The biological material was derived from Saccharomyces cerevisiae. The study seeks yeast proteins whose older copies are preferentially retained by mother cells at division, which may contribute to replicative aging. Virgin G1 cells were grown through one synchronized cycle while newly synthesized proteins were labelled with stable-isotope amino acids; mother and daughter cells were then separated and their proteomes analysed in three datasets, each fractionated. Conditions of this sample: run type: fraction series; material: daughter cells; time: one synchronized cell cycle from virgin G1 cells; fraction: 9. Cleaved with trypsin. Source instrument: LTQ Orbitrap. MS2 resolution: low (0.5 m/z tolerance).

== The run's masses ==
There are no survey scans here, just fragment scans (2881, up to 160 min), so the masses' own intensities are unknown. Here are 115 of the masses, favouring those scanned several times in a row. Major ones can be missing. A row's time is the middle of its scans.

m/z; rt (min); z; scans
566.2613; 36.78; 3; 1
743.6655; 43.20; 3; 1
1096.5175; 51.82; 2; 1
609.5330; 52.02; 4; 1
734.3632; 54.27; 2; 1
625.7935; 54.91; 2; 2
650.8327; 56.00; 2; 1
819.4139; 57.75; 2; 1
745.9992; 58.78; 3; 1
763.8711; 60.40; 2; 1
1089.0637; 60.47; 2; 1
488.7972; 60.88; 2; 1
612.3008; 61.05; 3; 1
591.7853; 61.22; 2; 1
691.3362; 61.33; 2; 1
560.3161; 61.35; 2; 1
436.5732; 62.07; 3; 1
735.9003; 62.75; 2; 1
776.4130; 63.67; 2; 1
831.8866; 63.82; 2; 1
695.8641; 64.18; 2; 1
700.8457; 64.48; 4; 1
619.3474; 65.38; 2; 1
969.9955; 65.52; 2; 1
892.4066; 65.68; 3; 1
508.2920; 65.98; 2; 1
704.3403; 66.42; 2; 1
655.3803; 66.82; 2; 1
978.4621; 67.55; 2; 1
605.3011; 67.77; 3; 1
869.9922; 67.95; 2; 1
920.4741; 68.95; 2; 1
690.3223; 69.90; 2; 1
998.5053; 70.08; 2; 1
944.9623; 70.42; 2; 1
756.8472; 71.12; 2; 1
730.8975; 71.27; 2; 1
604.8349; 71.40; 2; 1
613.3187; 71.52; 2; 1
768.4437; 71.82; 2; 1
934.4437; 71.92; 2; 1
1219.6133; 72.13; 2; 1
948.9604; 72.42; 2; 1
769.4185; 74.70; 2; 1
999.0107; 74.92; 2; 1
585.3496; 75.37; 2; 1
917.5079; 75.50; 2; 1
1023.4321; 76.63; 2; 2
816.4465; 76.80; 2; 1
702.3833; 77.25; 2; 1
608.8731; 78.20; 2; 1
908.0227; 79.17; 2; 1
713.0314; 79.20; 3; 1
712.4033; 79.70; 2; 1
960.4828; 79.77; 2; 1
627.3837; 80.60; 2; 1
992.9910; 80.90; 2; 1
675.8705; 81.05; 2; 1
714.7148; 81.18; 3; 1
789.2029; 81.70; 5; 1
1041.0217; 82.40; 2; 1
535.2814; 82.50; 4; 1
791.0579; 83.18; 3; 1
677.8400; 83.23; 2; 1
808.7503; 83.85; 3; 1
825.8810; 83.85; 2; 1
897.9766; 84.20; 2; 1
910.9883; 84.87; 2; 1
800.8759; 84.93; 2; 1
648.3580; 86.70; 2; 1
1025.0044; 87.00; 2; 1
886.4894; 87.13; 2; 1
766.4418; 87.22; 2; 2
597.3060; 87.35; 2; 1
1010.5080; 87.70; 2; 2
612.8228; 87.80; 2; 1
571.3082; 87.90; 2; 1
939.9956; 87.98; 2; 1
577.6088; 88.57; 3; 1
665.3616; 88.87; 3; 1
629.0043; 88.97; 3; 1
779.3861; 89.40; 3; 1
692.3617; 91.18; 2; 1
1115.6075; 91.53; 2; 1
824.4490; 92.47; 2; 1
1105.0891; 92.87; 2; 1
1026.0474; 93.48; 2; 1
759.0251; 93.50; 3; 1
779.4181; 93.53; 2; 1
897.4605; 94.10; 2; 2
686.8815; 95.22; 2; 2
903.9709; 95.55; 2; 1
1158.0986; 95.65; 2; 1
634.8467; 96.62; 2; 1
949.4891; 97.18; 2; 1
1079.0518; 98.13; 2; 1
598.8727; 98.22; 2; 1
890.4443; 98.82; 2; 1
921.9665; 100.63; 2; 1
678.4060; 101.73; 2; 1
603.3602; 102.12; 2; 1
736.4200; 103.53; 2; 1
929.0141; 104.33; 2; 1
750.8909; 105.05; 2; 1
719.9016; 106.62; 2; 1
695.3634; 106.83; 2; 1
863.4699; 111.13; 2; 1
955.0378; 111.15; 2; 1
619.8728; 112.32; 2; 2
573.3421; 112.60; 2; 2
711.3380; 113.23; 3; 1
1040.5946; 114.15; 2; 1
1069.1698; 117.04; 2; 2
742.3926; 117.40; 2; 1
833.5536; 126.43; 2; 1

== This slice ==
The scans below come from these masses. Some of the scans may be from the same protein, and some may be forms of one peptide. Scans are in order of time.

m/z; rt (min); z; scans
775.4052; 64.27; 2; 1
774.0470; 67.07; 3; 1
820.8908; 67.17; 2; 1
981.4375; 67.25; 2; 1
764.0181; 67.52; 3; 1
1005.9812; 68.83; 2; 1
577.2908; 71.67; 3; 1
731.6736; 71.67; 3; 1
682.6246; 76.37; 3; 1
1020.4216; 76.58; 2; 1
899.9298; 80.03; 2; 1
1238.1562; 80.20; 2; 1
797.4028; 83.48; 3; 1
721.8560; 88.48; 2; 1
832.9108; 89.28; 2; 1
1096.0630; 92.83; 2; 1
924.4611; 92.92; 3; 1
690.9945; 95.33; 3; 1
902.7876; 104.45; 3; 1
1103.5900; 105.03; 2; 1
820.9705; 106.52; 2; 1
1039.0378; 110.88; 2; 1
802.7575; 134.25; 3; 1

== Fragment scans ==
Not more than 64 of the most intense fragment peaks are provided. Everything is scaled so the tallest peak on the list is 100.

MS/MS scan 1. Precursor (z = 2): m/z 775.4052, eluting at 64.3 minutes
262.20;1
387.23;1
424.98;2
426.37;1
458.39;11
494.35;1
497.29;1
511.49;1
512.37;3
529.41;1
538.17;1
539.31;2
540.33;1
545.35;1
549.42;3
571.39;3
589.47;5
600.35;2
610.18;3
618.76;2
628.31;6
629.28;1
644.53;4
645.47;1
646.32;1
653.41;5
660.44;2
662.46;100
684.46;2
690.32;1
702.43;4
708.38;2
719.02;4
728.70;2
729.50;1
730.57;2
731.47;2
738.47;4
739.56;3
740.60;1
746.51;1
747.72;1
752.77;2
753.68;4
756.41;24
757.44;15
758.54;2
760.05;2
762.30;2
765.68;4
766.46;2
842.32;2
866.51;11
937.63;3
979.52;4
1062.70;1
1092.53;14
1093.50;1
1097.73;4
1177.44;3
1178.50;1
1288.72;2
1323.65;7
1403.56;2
Candidates:
#1 ILPEC[Carbamidomethyl]ASAHLPVDK | 0.99
Source protein: 6-phosphogluconate dehydrogenase, decarboxylating 2 (GND2, P53319)
Peak identities: y2 262.20, y4 458.39, y5 571.39, y6 708.38, y8 866.51, y9 937.63, y10 1097.73, y10 2+ 549.42, y12 1323.65, y12 2+ 662.46, y13 2+ 719.02, b6 684.46, b9 979.52, b10 1092.53, b12 1288.72, b13 2+ 702.43, y12-H2O 2+ 653.41, b10 13C 1093.50

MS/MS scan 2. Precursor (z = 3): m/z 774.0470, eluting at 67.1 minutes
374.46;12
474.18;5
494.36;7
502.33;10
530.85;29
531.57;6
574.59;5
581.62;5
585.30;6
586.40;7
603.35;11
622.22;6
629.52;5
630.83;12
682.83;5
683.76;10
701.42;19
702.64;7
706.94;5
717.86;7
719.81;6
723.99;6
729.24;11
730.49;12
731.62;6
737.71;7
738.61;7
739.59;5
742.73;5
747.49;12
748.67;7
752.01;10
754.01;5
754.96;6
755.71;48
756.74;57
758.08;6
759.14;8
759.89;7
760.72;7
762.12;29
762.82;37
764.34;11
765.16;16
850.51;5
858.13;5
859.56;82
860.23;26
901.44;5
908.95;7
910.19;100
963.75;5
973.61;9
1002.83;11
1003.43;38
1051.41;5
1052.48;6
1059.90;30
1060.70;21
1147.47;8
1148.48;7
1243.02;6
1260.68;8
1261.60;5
Candidates:
#1 SNNWTPGEASDTPPLPPHATPK[Label:13C(6)] | 0.90
Source protein: Suppressor of yeast profilin deletion (SYP1, P25623)
Peak identities: y9 963.75, y10 2+ 530.85, y11 2+ 581.62, y14 2+ 717.86, y17 2+ 859.56, y18 2+ 910.19, y19 2+ 1003.43, y20 2+ 1059.90, b4 502.33, b5 603.35, b12 1260.68, b12 2+ 630.83, b5-H2O 585.30, b5-NH3 586.40, b12 13C 1261.60

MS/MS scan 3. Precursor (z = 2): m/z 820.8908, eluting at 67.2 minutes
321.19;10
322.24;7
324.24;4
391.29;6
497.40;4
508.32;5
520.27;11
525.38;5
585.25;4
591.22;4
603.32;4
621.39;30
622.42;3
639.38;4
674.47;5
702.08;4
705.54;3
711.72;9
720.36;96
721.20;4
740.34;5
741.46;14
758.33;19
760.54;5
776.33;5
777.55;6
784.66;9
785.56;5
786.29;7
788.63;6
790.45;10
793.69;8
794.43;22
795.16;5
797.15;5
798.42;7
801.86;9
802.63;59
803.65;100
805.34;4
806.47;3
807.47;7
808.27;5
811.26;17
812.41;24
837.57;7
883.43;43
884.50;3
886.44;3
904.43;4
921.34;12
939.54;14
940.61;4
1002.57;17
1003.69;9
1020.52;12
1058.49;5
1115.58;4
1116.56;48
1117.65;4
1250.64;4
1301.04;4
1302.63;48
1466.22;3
Candidates:
#1 SNHWNLYVTETDR[Label:13C(6)] | 0.98
Source protein: S-adenosylmethionine decarboxylase proenzyme (SPE2, P21182)
Peak identities: y8 1002.57, y9 1116.56, y10 1302.63, y11 2+ 720.36, y12 2+ 777.55, b4 525.38, b5 639.38, b9 1115.58, b3-H2O 321.19, b5-H2O 621.39, y8 13C 1003.69, y9 13C 1117.65

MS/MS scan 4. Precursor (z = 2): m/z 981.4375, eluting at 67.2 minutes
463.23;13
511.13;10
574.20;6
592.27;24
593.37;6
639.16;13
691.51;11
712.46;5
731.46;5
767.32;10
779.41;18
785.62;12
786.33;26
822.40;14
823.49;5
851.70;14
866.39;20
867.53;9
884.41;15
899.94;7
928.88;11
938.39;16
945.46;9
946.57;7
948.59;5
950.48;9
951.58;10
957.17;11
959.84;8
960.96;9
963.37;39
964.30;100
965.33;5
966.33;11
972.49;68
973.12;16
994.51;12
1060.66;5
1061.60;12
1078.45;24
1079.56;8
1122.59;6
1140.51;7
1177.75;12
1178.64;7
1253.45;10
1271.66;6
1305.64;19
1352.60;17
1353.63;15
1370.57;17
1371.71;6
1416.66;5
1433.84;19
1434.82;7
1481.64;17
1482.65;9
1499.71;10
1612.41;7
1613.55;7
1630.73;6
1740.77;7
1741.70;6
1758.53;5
Candidates:
#1 EMMHQQVQQMVEMQGK | 0.99
Source protein: Protein SGM1 (SGM1, P47166)
Peak identities: y4 463.23, y5 592.27, y6 691.51, y7 822.40, y8 950.48, y9 1078.45, y11 1305.64, y12 1433.84, y14 2+ 851.70, b7 884.41, b9 1140.51, b10 1271.66, b11 1370.57, b12 1499.71, b13 1630.73, y5-H2O 574.20, y12-NH3 1416.66, b4-H2O 511.13, b5-H2O 639.16, b6-H2O 767.32, b7-H2O 866.39, b8-H2O 994.51, b9-H2O 1122.59, b10-H2O 1253.45, b11-H2O 1352.60, b12-H2O 1481.64, b14-H2O 1740.77, prec-H2O 2+ 972.49, y5 13C 593.37, y7 13C 823.49, b7-H2O 13C 867.53, y9 13C 1079.56, b11 13C 1371.71, y12 13C 1434.82

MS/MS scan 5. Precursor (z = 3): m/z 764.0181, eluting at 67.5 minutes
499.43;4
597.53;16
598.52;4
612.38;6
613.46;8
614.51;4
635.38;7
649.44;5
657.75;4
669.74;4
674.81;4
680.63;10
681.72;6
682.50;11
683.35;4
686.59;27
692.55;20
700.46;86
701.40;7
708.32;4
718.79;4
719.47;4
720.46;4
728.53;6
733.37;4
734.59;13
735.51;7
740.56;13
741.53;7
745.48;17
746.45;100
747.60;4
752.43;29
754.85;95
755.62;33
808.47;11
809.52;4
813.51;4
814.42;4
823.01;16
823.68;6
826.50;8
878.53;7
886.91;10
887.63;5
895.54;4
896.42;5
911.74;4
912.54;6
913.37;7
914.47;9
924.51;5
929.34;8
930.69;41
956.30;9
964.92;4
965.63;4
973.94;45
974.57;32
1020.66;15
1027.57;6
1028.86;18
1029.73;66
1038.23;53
Candidates:
#1 SQQSSQDNTNFEFASSTLHR[Label:13C(6)] | 0.90
Source protein: SAGA complex subunit SPT3 (SPT3, P06844)
Peak identities: y8 924.51, y14 2+ 823.01, y15 2+ 886.91, y17 2+ 973.94, y18 2+ 1038.23, y18 3+ 692.55, y16 2+ or b17 2+ 930.69

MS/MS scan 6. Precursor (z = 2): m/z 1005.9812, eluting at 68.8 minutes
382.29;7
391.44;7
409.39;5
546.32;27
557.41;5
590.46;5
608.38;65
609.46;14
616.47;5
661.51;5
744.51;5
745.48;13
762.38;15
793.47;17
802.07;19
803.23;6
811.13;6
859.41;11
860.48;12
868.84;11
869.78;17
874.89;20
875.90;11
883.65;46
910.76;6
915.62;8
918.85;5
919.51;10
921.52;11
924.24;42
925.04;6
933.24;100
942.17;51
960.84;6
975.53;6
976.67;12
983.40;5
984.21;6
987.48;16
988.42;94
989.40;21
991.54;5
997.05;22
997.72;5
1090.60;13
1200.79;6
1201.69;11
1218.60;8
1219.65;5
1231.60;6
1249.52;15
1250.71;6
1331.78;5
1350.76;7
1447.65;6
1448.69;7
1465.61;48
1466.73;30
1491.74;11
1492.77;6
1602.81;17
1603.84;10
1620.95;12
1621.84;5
Candidates:
#1 KFDEC[Carbamidomethyl]IQNTITDHYVK | 0.99
Source protein: Glutathione reductase (GLR1, P41921)
Peak identities: y3 409.39, y4 546.32, y5 661.51, y6 762.38, y8 976.67, y9 1090.60, y10 1218.60, y11 1331.78, y12 1491.74, y13 1620.95, y13 2+ 811.13, y14 2+ 868.84, y15 2+ 942.17, b6 793.47, b7 921.52, b10 1249.52, b11 1350.76, b12 1465.61, b13 1602.81, b14 2+ 883.65, y6-H2O 744.51, y6-NH3 745.48, y10-H2O 1200.79, y10-NH3 1201.69, y14-H2O 2+ 859.41, b10-H2O 1231.60, b12-H2O 1447.65, b12-NH3 1448.69, b13 2+ or y13-H2O 2+ 802.07, b15 2+ or y15-H2O 2+ 933.24, prec-H2O 2+ 997.05, y10 13C 1219.65, b10 13C 1250.71, b12 13C 1466.73, y12 13C 1492.77, b13 13C 1603.84, y13 13C 1621.84

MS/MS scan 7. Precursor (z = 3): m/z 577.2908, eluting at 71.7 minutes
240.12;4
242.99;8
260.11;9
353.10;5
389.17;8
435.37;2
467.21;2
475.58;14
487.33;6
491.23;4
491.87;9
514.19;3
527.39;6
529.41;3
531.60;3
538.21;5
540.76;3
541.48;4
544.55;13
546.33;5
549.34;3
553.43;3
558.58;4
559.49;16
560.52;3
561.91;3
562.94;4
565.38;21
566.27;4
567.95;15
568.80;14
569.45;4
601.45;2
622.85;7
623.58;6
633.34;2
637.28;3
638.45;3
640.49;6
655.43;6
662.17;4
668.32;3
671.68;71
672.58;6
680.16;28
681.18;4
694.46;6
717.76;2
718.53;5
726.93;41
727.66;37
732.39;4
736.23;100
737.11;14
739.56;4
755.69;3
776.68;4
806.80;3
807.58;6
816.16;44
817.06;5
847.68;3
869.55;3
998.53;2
Candidates:
#1 VC[Carbamidomethyl]EPFVETIQSVHGK | 0.99
Source protein: Protein ARG5,6, mitochondrial (ARG5,6, Q01217)
Peak identities: y5 527.39, y6 655.43, y8 869.55, y8 2+ 435.37, y9 998.53, y10 2+ 549.34, y11 2+ 622.85, y12 2+ 671.68, y13 2+ 736.23, y14 2+ 816.16, y14 3+ 544.55, b2 260.11, b3 389.17, b5 633.34, b6 732.39, y13-H2O 2+ 726.93

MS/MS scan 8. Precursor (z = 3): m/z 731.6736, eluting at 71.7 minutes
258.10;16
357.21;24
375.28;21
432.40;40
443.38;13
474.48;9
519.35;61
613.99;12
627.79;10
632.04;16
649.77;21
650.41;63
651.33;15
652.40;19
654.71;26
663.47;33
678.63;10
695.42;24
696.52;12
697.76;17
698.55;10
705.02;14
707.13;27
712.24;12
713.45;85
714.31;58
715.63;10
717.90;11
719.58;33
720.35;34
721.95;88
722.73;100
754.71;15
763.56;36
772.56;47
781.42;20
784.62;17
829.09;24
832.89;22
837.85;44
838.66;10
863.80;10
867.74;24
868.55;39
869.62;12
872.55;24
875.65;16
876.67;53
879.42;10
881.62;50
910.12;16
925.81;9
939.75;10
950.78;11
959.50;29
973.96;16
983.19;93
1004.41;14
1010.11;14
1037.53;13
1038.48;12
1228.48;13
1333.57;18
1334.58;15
Candidates:
#1 VENVSPHFNETASMMSGVTR | 0.99
Source protein: Protein CASP (COY1, P34237)
Peak identities: y3 375.28, y4 432.40, y5 519.35, y6 650.41, y7 781.42, y8 868.55, y14 2+ 784.62, y15 2+ 832.89, y16 2+ 876.67, y18 2+ 983.19, b7 763.56, b11 2+ 627.79, b12 2+ 663.47, b14 2+ 772.56, b15 2+ 837.85, b16 2+ 881.62, b17 2+ 910.12, b18 2+ 959.50, b19 2+ 1010.11, b15-H2O 2+ 829.09, b16-H2O 2+ 872.55, b18-H2O 2+ 950.78, b13 2+ or y13-H2O 2+ 707.13, y6 13C 651.33, y8 13C 869.62

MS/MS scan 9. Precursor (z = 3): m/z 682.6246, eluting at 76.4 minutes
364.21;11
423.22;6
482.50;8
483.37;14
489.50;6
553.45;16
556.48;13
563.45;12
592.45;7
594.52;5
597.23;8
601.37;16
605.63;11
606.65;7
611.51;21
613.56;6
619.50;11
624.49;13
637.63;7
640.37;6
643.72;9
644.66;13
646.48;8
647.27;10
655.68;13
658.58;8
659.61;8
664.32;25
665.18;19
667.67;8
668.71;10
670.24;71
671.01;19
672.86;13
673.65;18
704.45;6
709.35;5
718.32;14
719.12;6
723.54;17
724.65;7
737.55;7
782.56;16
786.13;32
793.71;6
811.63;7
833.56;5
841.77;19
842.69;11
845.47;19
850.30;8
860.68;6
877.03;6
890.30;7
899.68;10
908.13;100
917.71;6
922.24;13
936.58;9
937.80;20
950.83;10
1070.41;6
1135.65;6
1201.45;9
Candidates:
#1 AC[Carbamidomethyl]DEPHWSSMYAQLC[Carbamidomethyl]GK[Label:13C(6)] | 0.99
Source protein: Eukaryotic initiation factor 4F subunit p150 (TIF4631, P39935) (or a close relative)
Peak identities: y4 483.37, y5 611.51, y7 845.47, y11 2+ 668.71, y12 2+ 737.55, y13 2+ 786.13, y15 2+ 908.13, b9 1070.41, b10 1201.45, b10 2+ 601.37, b12 2+ 718.32, b13 2+ 782.56, b10-H2O 2+ 592.45, b12-H2O 2+ 709.35

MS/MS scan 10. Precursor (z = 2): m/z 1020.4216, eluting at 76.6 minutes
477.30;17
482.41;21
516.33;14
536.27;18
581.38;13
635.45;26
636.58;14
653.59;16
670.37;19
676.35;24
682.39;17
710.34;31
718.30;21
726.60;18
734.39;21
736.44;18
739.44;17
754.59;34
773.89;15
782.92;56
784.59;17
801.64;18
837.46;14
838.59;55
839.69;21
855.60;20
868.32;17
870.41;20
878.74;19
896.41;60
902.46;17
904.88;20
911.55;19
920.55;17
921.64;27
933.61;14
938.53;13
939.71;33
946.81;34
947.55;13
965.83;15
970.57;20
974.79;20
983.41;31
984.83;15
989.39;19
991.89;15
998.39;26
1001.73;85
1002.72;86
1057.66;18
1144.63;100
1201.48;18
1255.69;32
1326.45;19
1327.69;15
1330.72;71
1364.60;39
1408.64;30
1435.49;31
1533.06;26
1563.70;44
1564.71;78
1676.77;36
Against scan 9, the neutral mass is about 6.02 Da lighter. Shared peaks include that scan's b10. Moved by the same mass, divided by the ion's charge: scan 9's y4 to 477.30, y12 2+ to 734.39, y13 2+ to 782.92, y15 2+ to 904.88.
Candidates:
#1 AC[Carbamidomethyl]DEPHWSSMYAQLC[Carbamidomethyl]GK | 0.99
Source protein: Eukaryotic initiation factor 4F subunit p150 (TIF4631, P39935) (or a close relative)
Peak identities: y4 477.30, y6 676.35, y8 970.57, y9 1057.66, y10 1144.63, y11 1330.72, y12 2+ 734.39, y13 1564.71, y13 2+ 782.92, y15 2+ 904.88, b6 710.34, b7 896.41, b8 983.41, b10 1201.48, b11 1364.60, b12 1435.49, b13 1563.70, b14 1676.77, b16 2+ 947.55, a6 682.39, a7 868.32

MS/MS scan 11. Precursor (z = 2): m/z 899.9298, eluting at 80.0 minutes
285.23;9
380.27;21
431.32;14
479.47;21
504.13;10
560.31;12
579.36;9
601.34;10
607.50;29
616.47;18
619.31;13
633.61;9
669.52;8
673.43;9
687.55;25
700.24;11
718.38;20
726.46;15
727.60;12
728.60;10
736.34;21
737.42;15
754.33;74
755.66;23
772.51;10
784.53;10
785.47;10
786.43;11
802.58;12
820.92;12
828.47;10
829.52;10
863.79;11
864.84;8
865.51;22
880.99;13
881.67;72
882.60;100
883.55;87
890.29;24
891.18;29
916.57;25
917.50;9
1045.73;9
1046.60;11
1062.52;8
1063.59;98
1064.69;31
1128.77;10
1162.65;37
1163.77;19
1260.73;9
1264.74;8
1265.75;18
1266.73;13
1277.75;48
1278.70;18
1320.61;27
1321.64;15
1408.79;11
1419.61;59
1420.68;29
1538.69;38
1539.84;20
Candidates:
#1 GTMTMDVFNDAHVLNK[Label:13C(6)] | 0.99
Source protein: 26S proteasome regulatory subunit RPN1 (RPN1, P38764)
Peak identities: y3 380.27, y4 479.47, y5 616.47, y6 687.55, y7 802.58, y8 916.57, y9 1063.59, y10 1162.65, y11 1277.75, y12 1408.79, y13 2+ 755.66, y14 2+ 820.92, b7 736.34, b12 1320.61, b13 1419.61, y6-H2O 669.52, y7-H2O 784.53, y9-NH3 1046.60, y11-NH3 1260.73, b5-H2O 504.13, b6-H2O 619.31, b7-H2O 718.38, b8-H2O 865.51, prec-H2O 2+ 891.18, y8 13C 917.50, y9 13C 1064.69, y10 13C 1163.77, y11 13C 1278.70, b12 13C 1321.64, b13 13C 1420.68

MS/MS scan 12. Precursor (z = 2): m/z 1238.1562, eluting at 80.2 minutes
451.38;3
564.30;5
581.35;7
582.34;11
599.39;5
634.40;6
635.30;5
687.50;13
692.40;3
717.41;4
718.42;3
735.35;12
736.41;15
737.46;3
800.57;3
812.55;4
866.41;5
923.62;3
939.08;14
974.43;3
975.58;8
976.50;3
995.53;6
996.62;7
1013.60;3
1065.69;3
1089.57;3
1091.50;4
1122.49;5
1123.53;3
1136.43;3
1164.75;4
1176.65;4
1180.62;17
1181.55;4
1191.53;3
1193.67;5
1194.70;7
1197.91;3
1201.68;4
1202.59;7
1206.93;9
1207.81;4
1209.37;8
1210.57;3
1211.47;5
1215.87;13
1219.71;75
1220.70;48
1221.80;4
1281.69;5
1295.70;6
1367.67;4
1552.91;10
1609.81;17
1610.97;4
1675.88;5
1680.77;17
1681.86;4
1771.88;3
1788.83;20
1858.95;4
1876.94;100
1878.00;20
Candidates:
#1 NATGAAIPVAGPSSTPSPVIPVADASK | 0.90
Source protein: General negative regulator of transcription subunit 3 (NOT3, P06102)
Peak identities: y7 687.50, y8 800.57, y10 996.62, y12 1180.62, y13 1281.69, y16 1552.91, y17 1609.81, y18 1680.77, y20 1876.94, y20 2+ 939.08, y21 2+ 995.53, b7 599.39, b10 866.41, b11 923.62, b14 1194.70, b15 1295.70, b19 1675.88, b20 1788.83, y11-H2O 1065.69, y20-H2O 1858.95, b7-H2O 581.35, b7-NH3 582.34, b13-H2O 1089.57, b14-H2O 1176.65, b20-NH3 1771.88, y12 13C 1181.55, y17 13C 1610.97, y18 13C 1681.86, y20 13C 1878.00

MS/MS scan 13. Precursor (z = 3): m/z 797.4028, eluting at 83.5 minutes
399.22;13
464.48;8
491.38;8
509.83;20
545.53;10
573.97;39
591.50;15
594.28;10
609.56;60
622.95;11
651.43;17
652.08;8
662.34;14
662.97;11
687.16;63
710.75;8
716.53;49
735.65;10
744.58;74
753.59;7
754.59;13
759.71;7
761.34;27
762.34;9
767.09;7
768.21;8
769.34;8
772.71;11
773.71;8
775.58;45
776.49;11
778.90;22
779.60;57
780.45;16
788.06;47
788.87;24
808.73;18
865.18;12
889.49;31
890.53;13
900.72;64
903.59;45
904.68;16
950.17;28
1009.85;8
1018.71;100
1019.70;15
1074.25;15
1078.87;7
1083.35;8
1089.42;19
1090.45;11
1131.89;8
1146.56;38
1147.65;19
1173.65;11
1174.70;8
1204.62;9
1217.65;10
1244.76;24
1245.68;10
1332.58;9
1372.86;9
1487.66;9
Candidates:
#1 KIIQHVALPWDAPC[Carbamidomethyl]PWDESK | 0.90
Source protein: Bifunctional purine biosynthetic protein ADE5,7 (ADE57, P07244)
Peak identities: y6 761.34, y8 2+ 509.83, y9 1089.42, y9 2+ 545.53, y10 1204.62, y12 1487.66, y12 2+ 744.58, y17 2+ 1018.71, y19 2+ 1131.89, b8 903.59, b11 2+ 651.43, b12 1372.86, b12 2+ 687.16, b13 2+ 735.65, b18 2+ 1078.87, y6 13C 762.34, b8 13C 904.68, y9 13C 1090.45

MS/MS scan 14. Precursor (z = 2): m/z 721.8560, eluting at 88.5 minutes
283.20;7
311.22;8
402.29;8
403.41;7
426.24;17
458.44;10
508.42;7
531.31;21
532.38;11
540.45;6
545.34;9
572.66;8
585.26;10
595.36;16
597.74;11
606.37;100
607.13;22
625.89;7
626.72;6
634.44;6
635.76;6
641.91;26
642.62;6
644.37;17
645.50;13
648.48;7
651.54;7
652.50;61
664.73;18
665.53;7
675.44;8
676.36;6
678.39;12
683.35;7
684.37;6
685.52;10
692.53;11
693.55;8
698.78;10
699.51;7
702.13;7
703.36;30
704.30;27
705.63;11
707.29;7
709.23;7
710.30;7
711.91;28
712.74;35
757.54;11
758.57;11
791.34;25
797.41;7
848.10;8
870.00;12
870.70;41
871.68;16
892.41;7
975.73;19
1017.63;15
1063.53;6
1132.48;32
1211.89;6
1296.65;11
Candidates:
#1 FYDFFAGSQNLK[Label:13C(6)] | 0.99
Source protein: Glycerol-3-phosphate dehydrogenase, mitochondrial (GUT2, P32191)
Peak identities: y4 508.42, y5 595.36, y6 652.50, y8 870.70, y9 1017.63, y10 1132.48, y11 2+ 648.48, b2 311.22, b3 426.24, b6 791.34, b9 1063.53, y6-H2O 634.44, b5-H2O 702.13, a2 283.20, a4 545.34, prec-H2O 2+ 712.74, y8 13C 871.68

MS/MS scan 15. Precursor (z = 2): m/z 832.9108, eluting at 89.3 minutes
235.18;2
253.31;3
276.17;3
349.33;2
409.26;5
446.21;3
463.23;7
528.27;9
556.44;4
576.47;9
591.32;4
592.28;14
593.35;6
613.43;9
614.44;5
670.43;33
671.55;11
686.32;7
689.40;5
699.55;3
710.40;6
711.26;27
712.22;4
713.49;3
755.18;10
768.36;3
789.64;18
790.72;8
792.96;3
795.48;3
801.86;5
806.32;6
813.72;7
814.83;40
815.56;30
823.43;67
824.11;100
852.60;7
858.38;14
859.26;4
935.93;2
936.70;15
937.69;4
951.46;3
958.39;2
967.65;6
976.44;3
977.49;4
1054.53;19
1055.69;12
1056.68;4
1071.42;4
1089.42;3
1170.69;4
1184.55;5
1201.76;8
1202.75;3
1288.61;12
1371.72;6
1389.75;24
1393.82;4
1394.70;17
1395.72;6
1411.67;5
Candidates:
#1 FQTSFSDYLLNTTK | 0.99
Source protein: Suppressor of yeast profilin deletion (SYP1, P25623)
Peak identities: y4 463.23, y5 576.47, y6 689.40, y7 852.60, y8 967.65, y9 1054.53, y9 2+ 528.27, y10 1201.76, y11 1288.61, y12 1389.75, b2 276.17, b8 976.44, b9 1089.42, y10-H2O 2+ 592.28, y12-H2O 1371.72, b7-H2O 795.48, b8-H2O 958.39, b9-H2O 1071.42, a6 670.43, prec-H2O 2+ 824.11, y9 13C 1055.69

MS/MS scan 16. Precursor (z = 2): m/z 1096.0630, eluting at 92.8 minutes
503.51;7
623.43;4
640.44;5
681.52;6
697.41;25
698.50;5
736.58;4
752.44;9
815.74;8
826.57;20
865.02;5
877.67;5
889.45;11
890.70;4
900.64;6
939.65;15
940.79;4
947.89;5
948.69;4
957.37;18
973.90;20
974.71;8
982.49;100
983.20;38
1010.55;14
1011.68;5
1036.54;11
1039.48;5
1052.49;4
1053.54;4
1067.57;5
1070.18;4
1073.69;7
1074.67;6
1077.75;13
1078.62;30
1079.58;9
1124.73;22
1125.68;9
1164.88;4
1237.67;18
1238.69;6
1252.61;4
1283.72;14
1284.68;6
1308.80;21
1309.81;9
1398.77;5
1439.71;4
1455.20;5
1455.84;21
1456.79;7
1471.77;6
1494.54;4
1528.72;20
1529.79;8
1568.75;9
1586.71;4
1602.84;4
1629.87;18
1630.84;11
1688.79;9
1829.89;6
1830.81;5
Candidates:
#1 YDIAVTGYALNALEGHSQLR | 0.99
Source protein: Endoplasmic reticulum transmembrane helix translocase (SPF1, P39986)
Peak identities: y4 503.51, y5 640.44, y6 697.41, y7 826.57, y8 939.65, y9 1010.55, y10 1124.73, y11 1237.67, y12 1308.80, y13 1471.77, y13 2+ 736.58, y14 1528.72, y15 1629.87, y15 2+ 815.74, y16 2+ 865.02, y17 2+ 900.64, y18 2+ 957.37, b10 1067.57, b12 1252.61, b16 1688.79, y5-NH3 623.43, a10 1039.48, y6 13C 698.50, y8 13C 940.79, y9 13C 1011.68, y10 13C 1125.68, y11 13C 1238.69, y12 13C 1309.81, y14 13C 1529.79, y15 13C 1630.84

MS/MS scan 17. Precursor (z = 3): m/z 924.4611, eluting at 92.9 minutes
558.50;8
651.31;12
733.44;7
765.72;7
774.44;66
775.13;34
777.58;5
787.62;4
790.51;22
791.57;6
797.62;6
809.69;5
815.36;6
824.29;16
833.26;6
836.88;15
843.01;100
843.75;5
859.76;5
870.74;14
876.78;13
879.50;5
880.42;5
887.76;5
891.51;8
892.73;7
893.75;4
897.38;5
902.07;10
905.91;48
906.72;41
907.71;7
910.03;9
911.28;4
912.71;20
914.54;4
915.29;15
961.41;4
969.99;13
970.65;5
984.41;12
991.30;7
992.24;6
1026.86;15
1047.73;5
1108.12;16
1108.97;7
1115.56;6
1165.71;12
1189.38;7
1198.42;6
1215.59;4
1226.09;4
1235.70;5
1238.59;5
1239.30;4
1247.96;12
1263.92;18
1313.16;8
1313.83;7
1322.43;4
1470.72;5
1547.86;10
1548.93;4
Candidates:
#1 GSTPVDYLKPIIADADMGHGGPTTVMK | 0.99
Source protein: Mitochondrial 2-methylisocitrate lyase ICL2 (ICL2, Q12031)
Peak identities: y7 733.44, y8 790.51, y10 984.41, y11 1115.56, y11 2+ 558.50, y13 2+ 651.31, y18 2+ 905.91, y19 2+ 969.99, y20 2+ 1026.86, y21 2+ 1108.12, y22 2+ 1165.71, y24 2+ 1263.92, y24 3+ 843.01, y25 3+ 876.78, b8 833.26, b9 961.41, b25 2+ 1247.96, b26 2+ 1313.16, b8-H2O 815.36, y8 13C 791.57

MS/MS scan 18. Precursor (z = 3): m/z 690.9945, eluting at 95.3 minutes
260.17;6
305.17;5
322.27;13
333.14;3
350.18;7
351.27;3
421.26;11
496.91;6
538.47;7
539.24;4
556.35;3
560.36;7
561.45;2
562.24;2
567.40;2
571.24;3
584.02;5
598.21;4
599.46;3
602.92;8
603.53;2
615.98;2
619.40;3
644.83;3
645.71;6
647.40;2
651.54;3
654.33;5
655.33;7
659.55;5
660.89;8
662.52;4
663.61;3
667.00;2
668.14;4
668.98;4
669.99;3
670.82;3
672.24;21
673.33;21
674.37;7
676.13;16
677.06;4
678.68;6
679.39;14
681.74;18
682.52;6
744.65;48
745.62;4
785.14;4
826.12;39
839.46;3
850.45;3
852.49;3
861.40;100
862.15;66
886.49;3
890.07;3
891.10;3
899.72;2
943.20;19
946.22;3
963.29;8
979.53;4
Candidates:
#1 WYAYPWESTDIVFHTR | 0.99
Source protein: Hypoxanthine-guanine phosphoribosyltransferase (HPT1, Q04178)
Peak identities: y4 560.36, y5 659.55, y9 2+ 538.47, y10 2+ 602.92, y12 2+ 744.65, y13 2+ 826.12, y14 2+ 861.40, y15 2+ 943.20, b2 350.18, b3 421.26, a2 322.27, y4 13C 561.45

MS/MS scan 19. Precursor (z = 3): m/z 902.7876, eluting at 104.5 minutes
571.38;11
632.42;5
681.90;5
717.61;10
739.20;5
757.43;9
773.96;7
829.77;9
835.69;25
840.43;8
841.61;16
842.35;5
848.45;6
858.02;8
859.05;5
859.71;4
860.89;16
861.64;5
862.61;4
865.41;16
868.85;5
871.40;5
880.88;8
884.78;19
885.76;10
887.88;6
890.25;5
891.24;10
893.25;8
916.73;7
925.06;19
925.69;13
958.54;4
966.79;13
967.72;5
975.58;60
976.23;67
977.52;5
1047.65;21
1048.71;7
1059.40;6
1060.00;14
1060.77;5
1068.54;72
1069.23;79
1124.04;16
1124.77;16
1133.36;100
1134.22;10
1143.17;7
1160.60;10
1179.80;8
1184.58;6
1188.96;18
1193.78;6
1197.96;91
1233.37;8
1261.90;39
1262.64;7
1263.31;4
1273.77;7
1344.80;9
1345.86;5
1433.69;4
Candidates:
#1 LAGAEEWTQNYVALLAQNYHLSSK | 0.99
Source protein: Glycerol-3-phosphate dehydrogenase, mitochondrial (GUT2, P32191)
Peak identities: y7 848.45, y9 1047.65, y10 1160.60, y11 1273.77, y12 1344.80, y15 2+ 860.89, y16 2+ 925.06, y17 2+ 975.58, y19 2+ 1133.36, y20 2+ 1197.96, y21 2+ 1233.37, y22 2+ 1261.90, y22 3+ 841.61, y23 3+ 865.41, b7 757.43, b12 2+ 681.90, b13 1433.69, b13 2+ 717.61, b14 2+ 773.96, b21 2+ 1193.78, y17-H2O 2+ 966.79, b8-H2O 840.43, y5 or b6 571.38, b19 2+ or y18 2+ 1068.54, y9 13C 1048.71, y12 13C 1345.86

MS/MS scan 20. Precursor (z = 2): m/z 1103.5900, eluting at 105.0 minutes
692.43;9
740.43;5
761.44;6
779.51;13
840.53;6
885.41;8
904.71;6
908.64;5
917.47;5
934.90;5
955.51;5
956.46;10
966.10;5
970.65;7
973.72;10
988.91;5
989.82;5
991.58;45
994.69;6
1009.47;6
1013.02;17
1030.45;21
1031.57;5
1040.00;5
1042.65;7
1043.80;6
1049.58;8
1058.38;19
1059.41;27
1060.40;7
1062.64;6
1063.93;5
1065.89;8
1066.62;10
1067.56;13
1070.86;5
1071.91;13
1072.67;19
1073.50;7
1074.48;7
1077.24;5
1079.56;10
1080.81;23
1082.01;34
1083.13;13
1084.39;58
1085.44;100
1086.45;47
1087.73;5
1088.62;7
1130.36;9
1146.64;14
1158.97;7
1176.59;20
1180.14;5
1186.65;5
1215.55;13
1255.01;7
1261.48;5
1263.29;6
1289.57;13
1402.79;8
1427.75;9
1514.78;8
Candidates:
#1 QNILYTALLANPDSPSLTFK | 0.90
Source protein: mRNA 3'-end-processing protein RNA14 (RNA14, P25298)
Peak identities: y6 692.43, y7 779.51, y9 991.58, y11 1176.59, y12 1289.57, y13 1402.79, b8 917.47, b9 1030.45, b11 1215.55, b13 1427.75, b14 1514.78, y7-H2O 761.44, y10-NH3 1088.62, b9 13C 1031.57

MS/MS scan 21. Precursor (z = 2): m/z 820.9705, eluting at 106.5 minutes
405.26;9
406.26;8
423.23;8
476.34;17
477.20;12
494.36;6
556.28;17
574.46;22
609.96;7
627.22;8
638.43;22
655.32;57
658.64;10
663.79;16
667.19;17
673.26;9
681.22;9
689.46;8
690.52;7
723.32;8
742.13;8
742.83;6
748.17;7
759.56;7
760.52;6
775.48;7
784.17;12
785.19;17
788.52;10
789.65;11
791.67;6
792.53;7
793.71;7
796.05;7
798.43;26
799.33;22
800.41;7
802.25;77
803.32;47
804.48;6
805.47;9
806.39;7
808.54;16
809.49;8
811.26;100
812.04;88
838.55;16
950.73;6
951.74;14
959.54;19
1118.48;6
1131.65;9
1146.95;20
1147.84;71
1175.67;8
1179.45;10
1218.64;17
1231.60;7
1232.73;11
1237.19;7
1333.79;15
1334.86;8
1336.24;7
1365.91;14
Candidates:
#1 QFFAPVIDITTLAAK[Label:13C(6)] | 0.99
Source protein: Uncharacterized oxidoreductase TDA5 (TDA5, Q06417)
Peak identities: y8 838.55, y9 951.74, y11 1147.84, y12 1218.64, y12 2+ 609.96, y13 1365.91, b3 423.23, b4 494.36, y14-H2O 2+ 748.17, b3-H2O 405.26, b6-NH3 673.26, a7 775.48, b4-H2O or y9 2+ 476.34, b5-NH3 or y11 2+ 574.46

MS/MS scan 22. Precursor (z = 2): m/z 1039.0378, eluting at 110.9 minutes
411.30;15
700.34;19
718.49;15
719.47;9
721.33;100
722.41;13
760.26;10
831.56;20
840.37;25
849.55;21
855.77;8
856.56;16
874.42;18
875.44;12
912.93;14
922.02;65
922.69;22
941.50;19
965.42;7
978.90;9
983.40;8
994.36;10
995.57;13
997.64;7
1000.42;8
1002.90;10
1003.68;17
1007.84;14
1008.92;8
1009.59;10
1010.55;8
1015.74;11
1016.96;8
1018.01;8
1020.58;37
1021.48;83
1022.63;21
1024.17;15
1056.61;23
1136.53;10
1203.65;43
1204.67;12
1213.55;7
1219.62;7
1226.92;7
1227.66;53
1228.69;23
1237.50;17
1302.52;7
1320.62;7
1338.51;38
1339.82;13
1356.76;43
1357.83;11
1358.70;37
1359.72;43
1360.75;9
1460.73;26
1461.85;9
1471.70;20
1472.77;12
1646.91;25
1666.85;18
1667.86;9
Candidates:
#1 FSPVWTGVFDTLPNVYTK[Label:13C(6)] | 0.98
Source protein: U3 small nucleolar RNA-associated protein 20 (UTP20, P35194)
Peak identities: y7 840.37, y8 941.50, y9 1056.61, y10 1203.65, y12 1359.72, y13 1460.73, y14 1646.91, y16 2+ 922.02, y17 2+ 965.42, b8 874.42, b9 1021.48, b10 1136.53, b11 1237.50, b6-H2O 700.34, b8-H2O 856.56, b11-H2O 1219.62, b8 13C 875.44, b9 13C 1022.63, y10 13C 1204.67, y12 13C 1360.75, y13 13C 1461.85

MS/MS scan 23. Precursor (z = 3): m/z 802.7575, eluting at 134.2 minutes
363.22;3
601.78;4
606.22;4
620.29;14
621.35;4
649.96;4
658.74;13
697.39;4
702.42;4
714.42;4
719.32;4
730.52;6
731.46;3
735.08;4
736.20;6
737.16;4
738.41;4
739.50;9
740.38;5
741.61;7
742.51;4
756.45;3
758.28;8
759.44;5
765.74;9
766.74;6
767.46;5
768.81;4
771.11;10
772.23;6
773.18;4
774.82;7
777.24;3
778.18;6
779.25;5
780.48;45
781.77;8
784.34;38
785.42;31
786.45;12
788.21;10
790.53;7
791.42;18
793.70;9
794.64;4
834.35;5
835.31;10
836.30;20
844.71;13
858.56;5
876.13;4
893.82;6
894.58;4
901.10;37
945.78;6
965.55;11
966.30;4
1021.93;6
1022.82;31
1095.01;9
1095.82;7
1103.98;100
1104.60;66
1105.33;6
Candidates: unknown

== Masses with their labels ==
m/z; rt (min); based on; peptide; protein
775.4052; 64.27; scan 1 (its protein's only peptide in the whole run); ILPEC[Carbamidomethyl]ASAHLPVDK; GND2 (rests on one peptide)
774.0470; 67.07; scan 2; SNNWTPGEASDTPPLPPHATPK[Label:13C(6)]; SYP1
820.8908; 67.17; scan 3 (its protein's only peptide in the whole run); SNHWNLYVTETDR[Label:13C(6)]; SPE2 (rests on one peptide)
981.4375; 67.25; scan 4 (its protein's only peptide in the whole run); EMMHQQVQQMVEMQGK; SGM1 (rests on one peptide)
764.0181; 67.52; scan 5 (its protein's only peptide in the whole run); SQQSSQDNTNFEFASSTLHR[Label:13C(6)]; SPT3 (rests on one peptide)
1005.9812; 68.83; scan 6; KFDEC[Carbamidomethyl]IQNTITDHYVK; GLR1
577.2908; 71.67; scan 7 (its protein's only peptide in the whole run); VC[Carbamidomethyl]EPFVETIQSVHGK; ARG5,6 (rests on one peptide)
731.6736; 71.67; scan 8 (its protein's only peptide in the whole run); VENVSPHFNETASMMSGVTR; COY1 (rests on one peptide)
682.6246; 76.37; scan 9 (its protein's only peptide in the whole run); AC[Carbamidomethyl]DEPHWSSMYAQLC[Carbamidomethyl]GK[Label:13C(6)]; TIF4631 (or a close relative) (rests on one peptide)
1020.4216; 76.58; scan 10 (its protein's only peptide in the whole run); AC[Carbamidomethyl]DEPHWSSMYAQLC[Carbamidomethyl]GK; TIF4631 (or a close relative) (rests on one peptide)
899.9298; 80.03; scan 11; GTMTMDVFNDAHVLNK[Label:13C(6)]; RPN1
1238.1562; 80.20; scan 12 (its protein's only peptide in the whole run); NATGAAIPVAGPSSTPSPVIPVADASK; NOT3 (rests on one peptide)
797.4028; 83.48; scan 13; KIIQHVALPWDAPC[Carbamidomethyl]PWDESK; ADE57
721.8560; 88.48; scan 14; FYDFFAGSQNLK[Label:13C(6)]; GUT2
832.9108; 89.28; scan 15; FQTSFSDYLLNTTK; SYP1
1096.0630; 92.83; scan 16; YDIAVTGYALNALEGHSQLR; SPF1
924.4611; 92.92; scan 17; GSTPVDYLKPIIADADMGHGGPTTVMK; ICL2
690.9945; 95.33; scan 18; WYAYPWESTDIVFHTR; HPT1
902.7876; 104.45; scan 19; LAGAEEWTQNYVALLAQNYHLSSK; GUT2
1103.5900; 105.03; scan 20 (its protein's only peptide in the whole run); QNILYTALLANPDSPSLTFK; RNA14 (rests on one peptide)
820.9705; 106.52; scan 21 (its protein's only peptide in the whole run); QFFAPVIDITTLAAK[Label:13C(6)]; TDA5 (rests on one peptide)
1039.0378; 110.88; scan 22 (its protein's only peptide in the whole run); FSPVWTGVFDTLPNVYTK[Label:13C(6)]; UTP20 (rests on one peptide)
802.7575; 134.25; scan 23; no label; -

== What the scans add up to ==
- Scans 2 and 15: 2 peptides of Suppressor of yeast profilin deletion (SYP1, P25623). These scans cover residues 206-219 and 405-426 of its 870 residues.
- Scans 14 and 19: 2 peptides of Glycerol-3-phosphate dehydrogenase, mitochondrial (GUT2, P32191). These scans cover residues 177-188 and 495-518 of its 649 residues.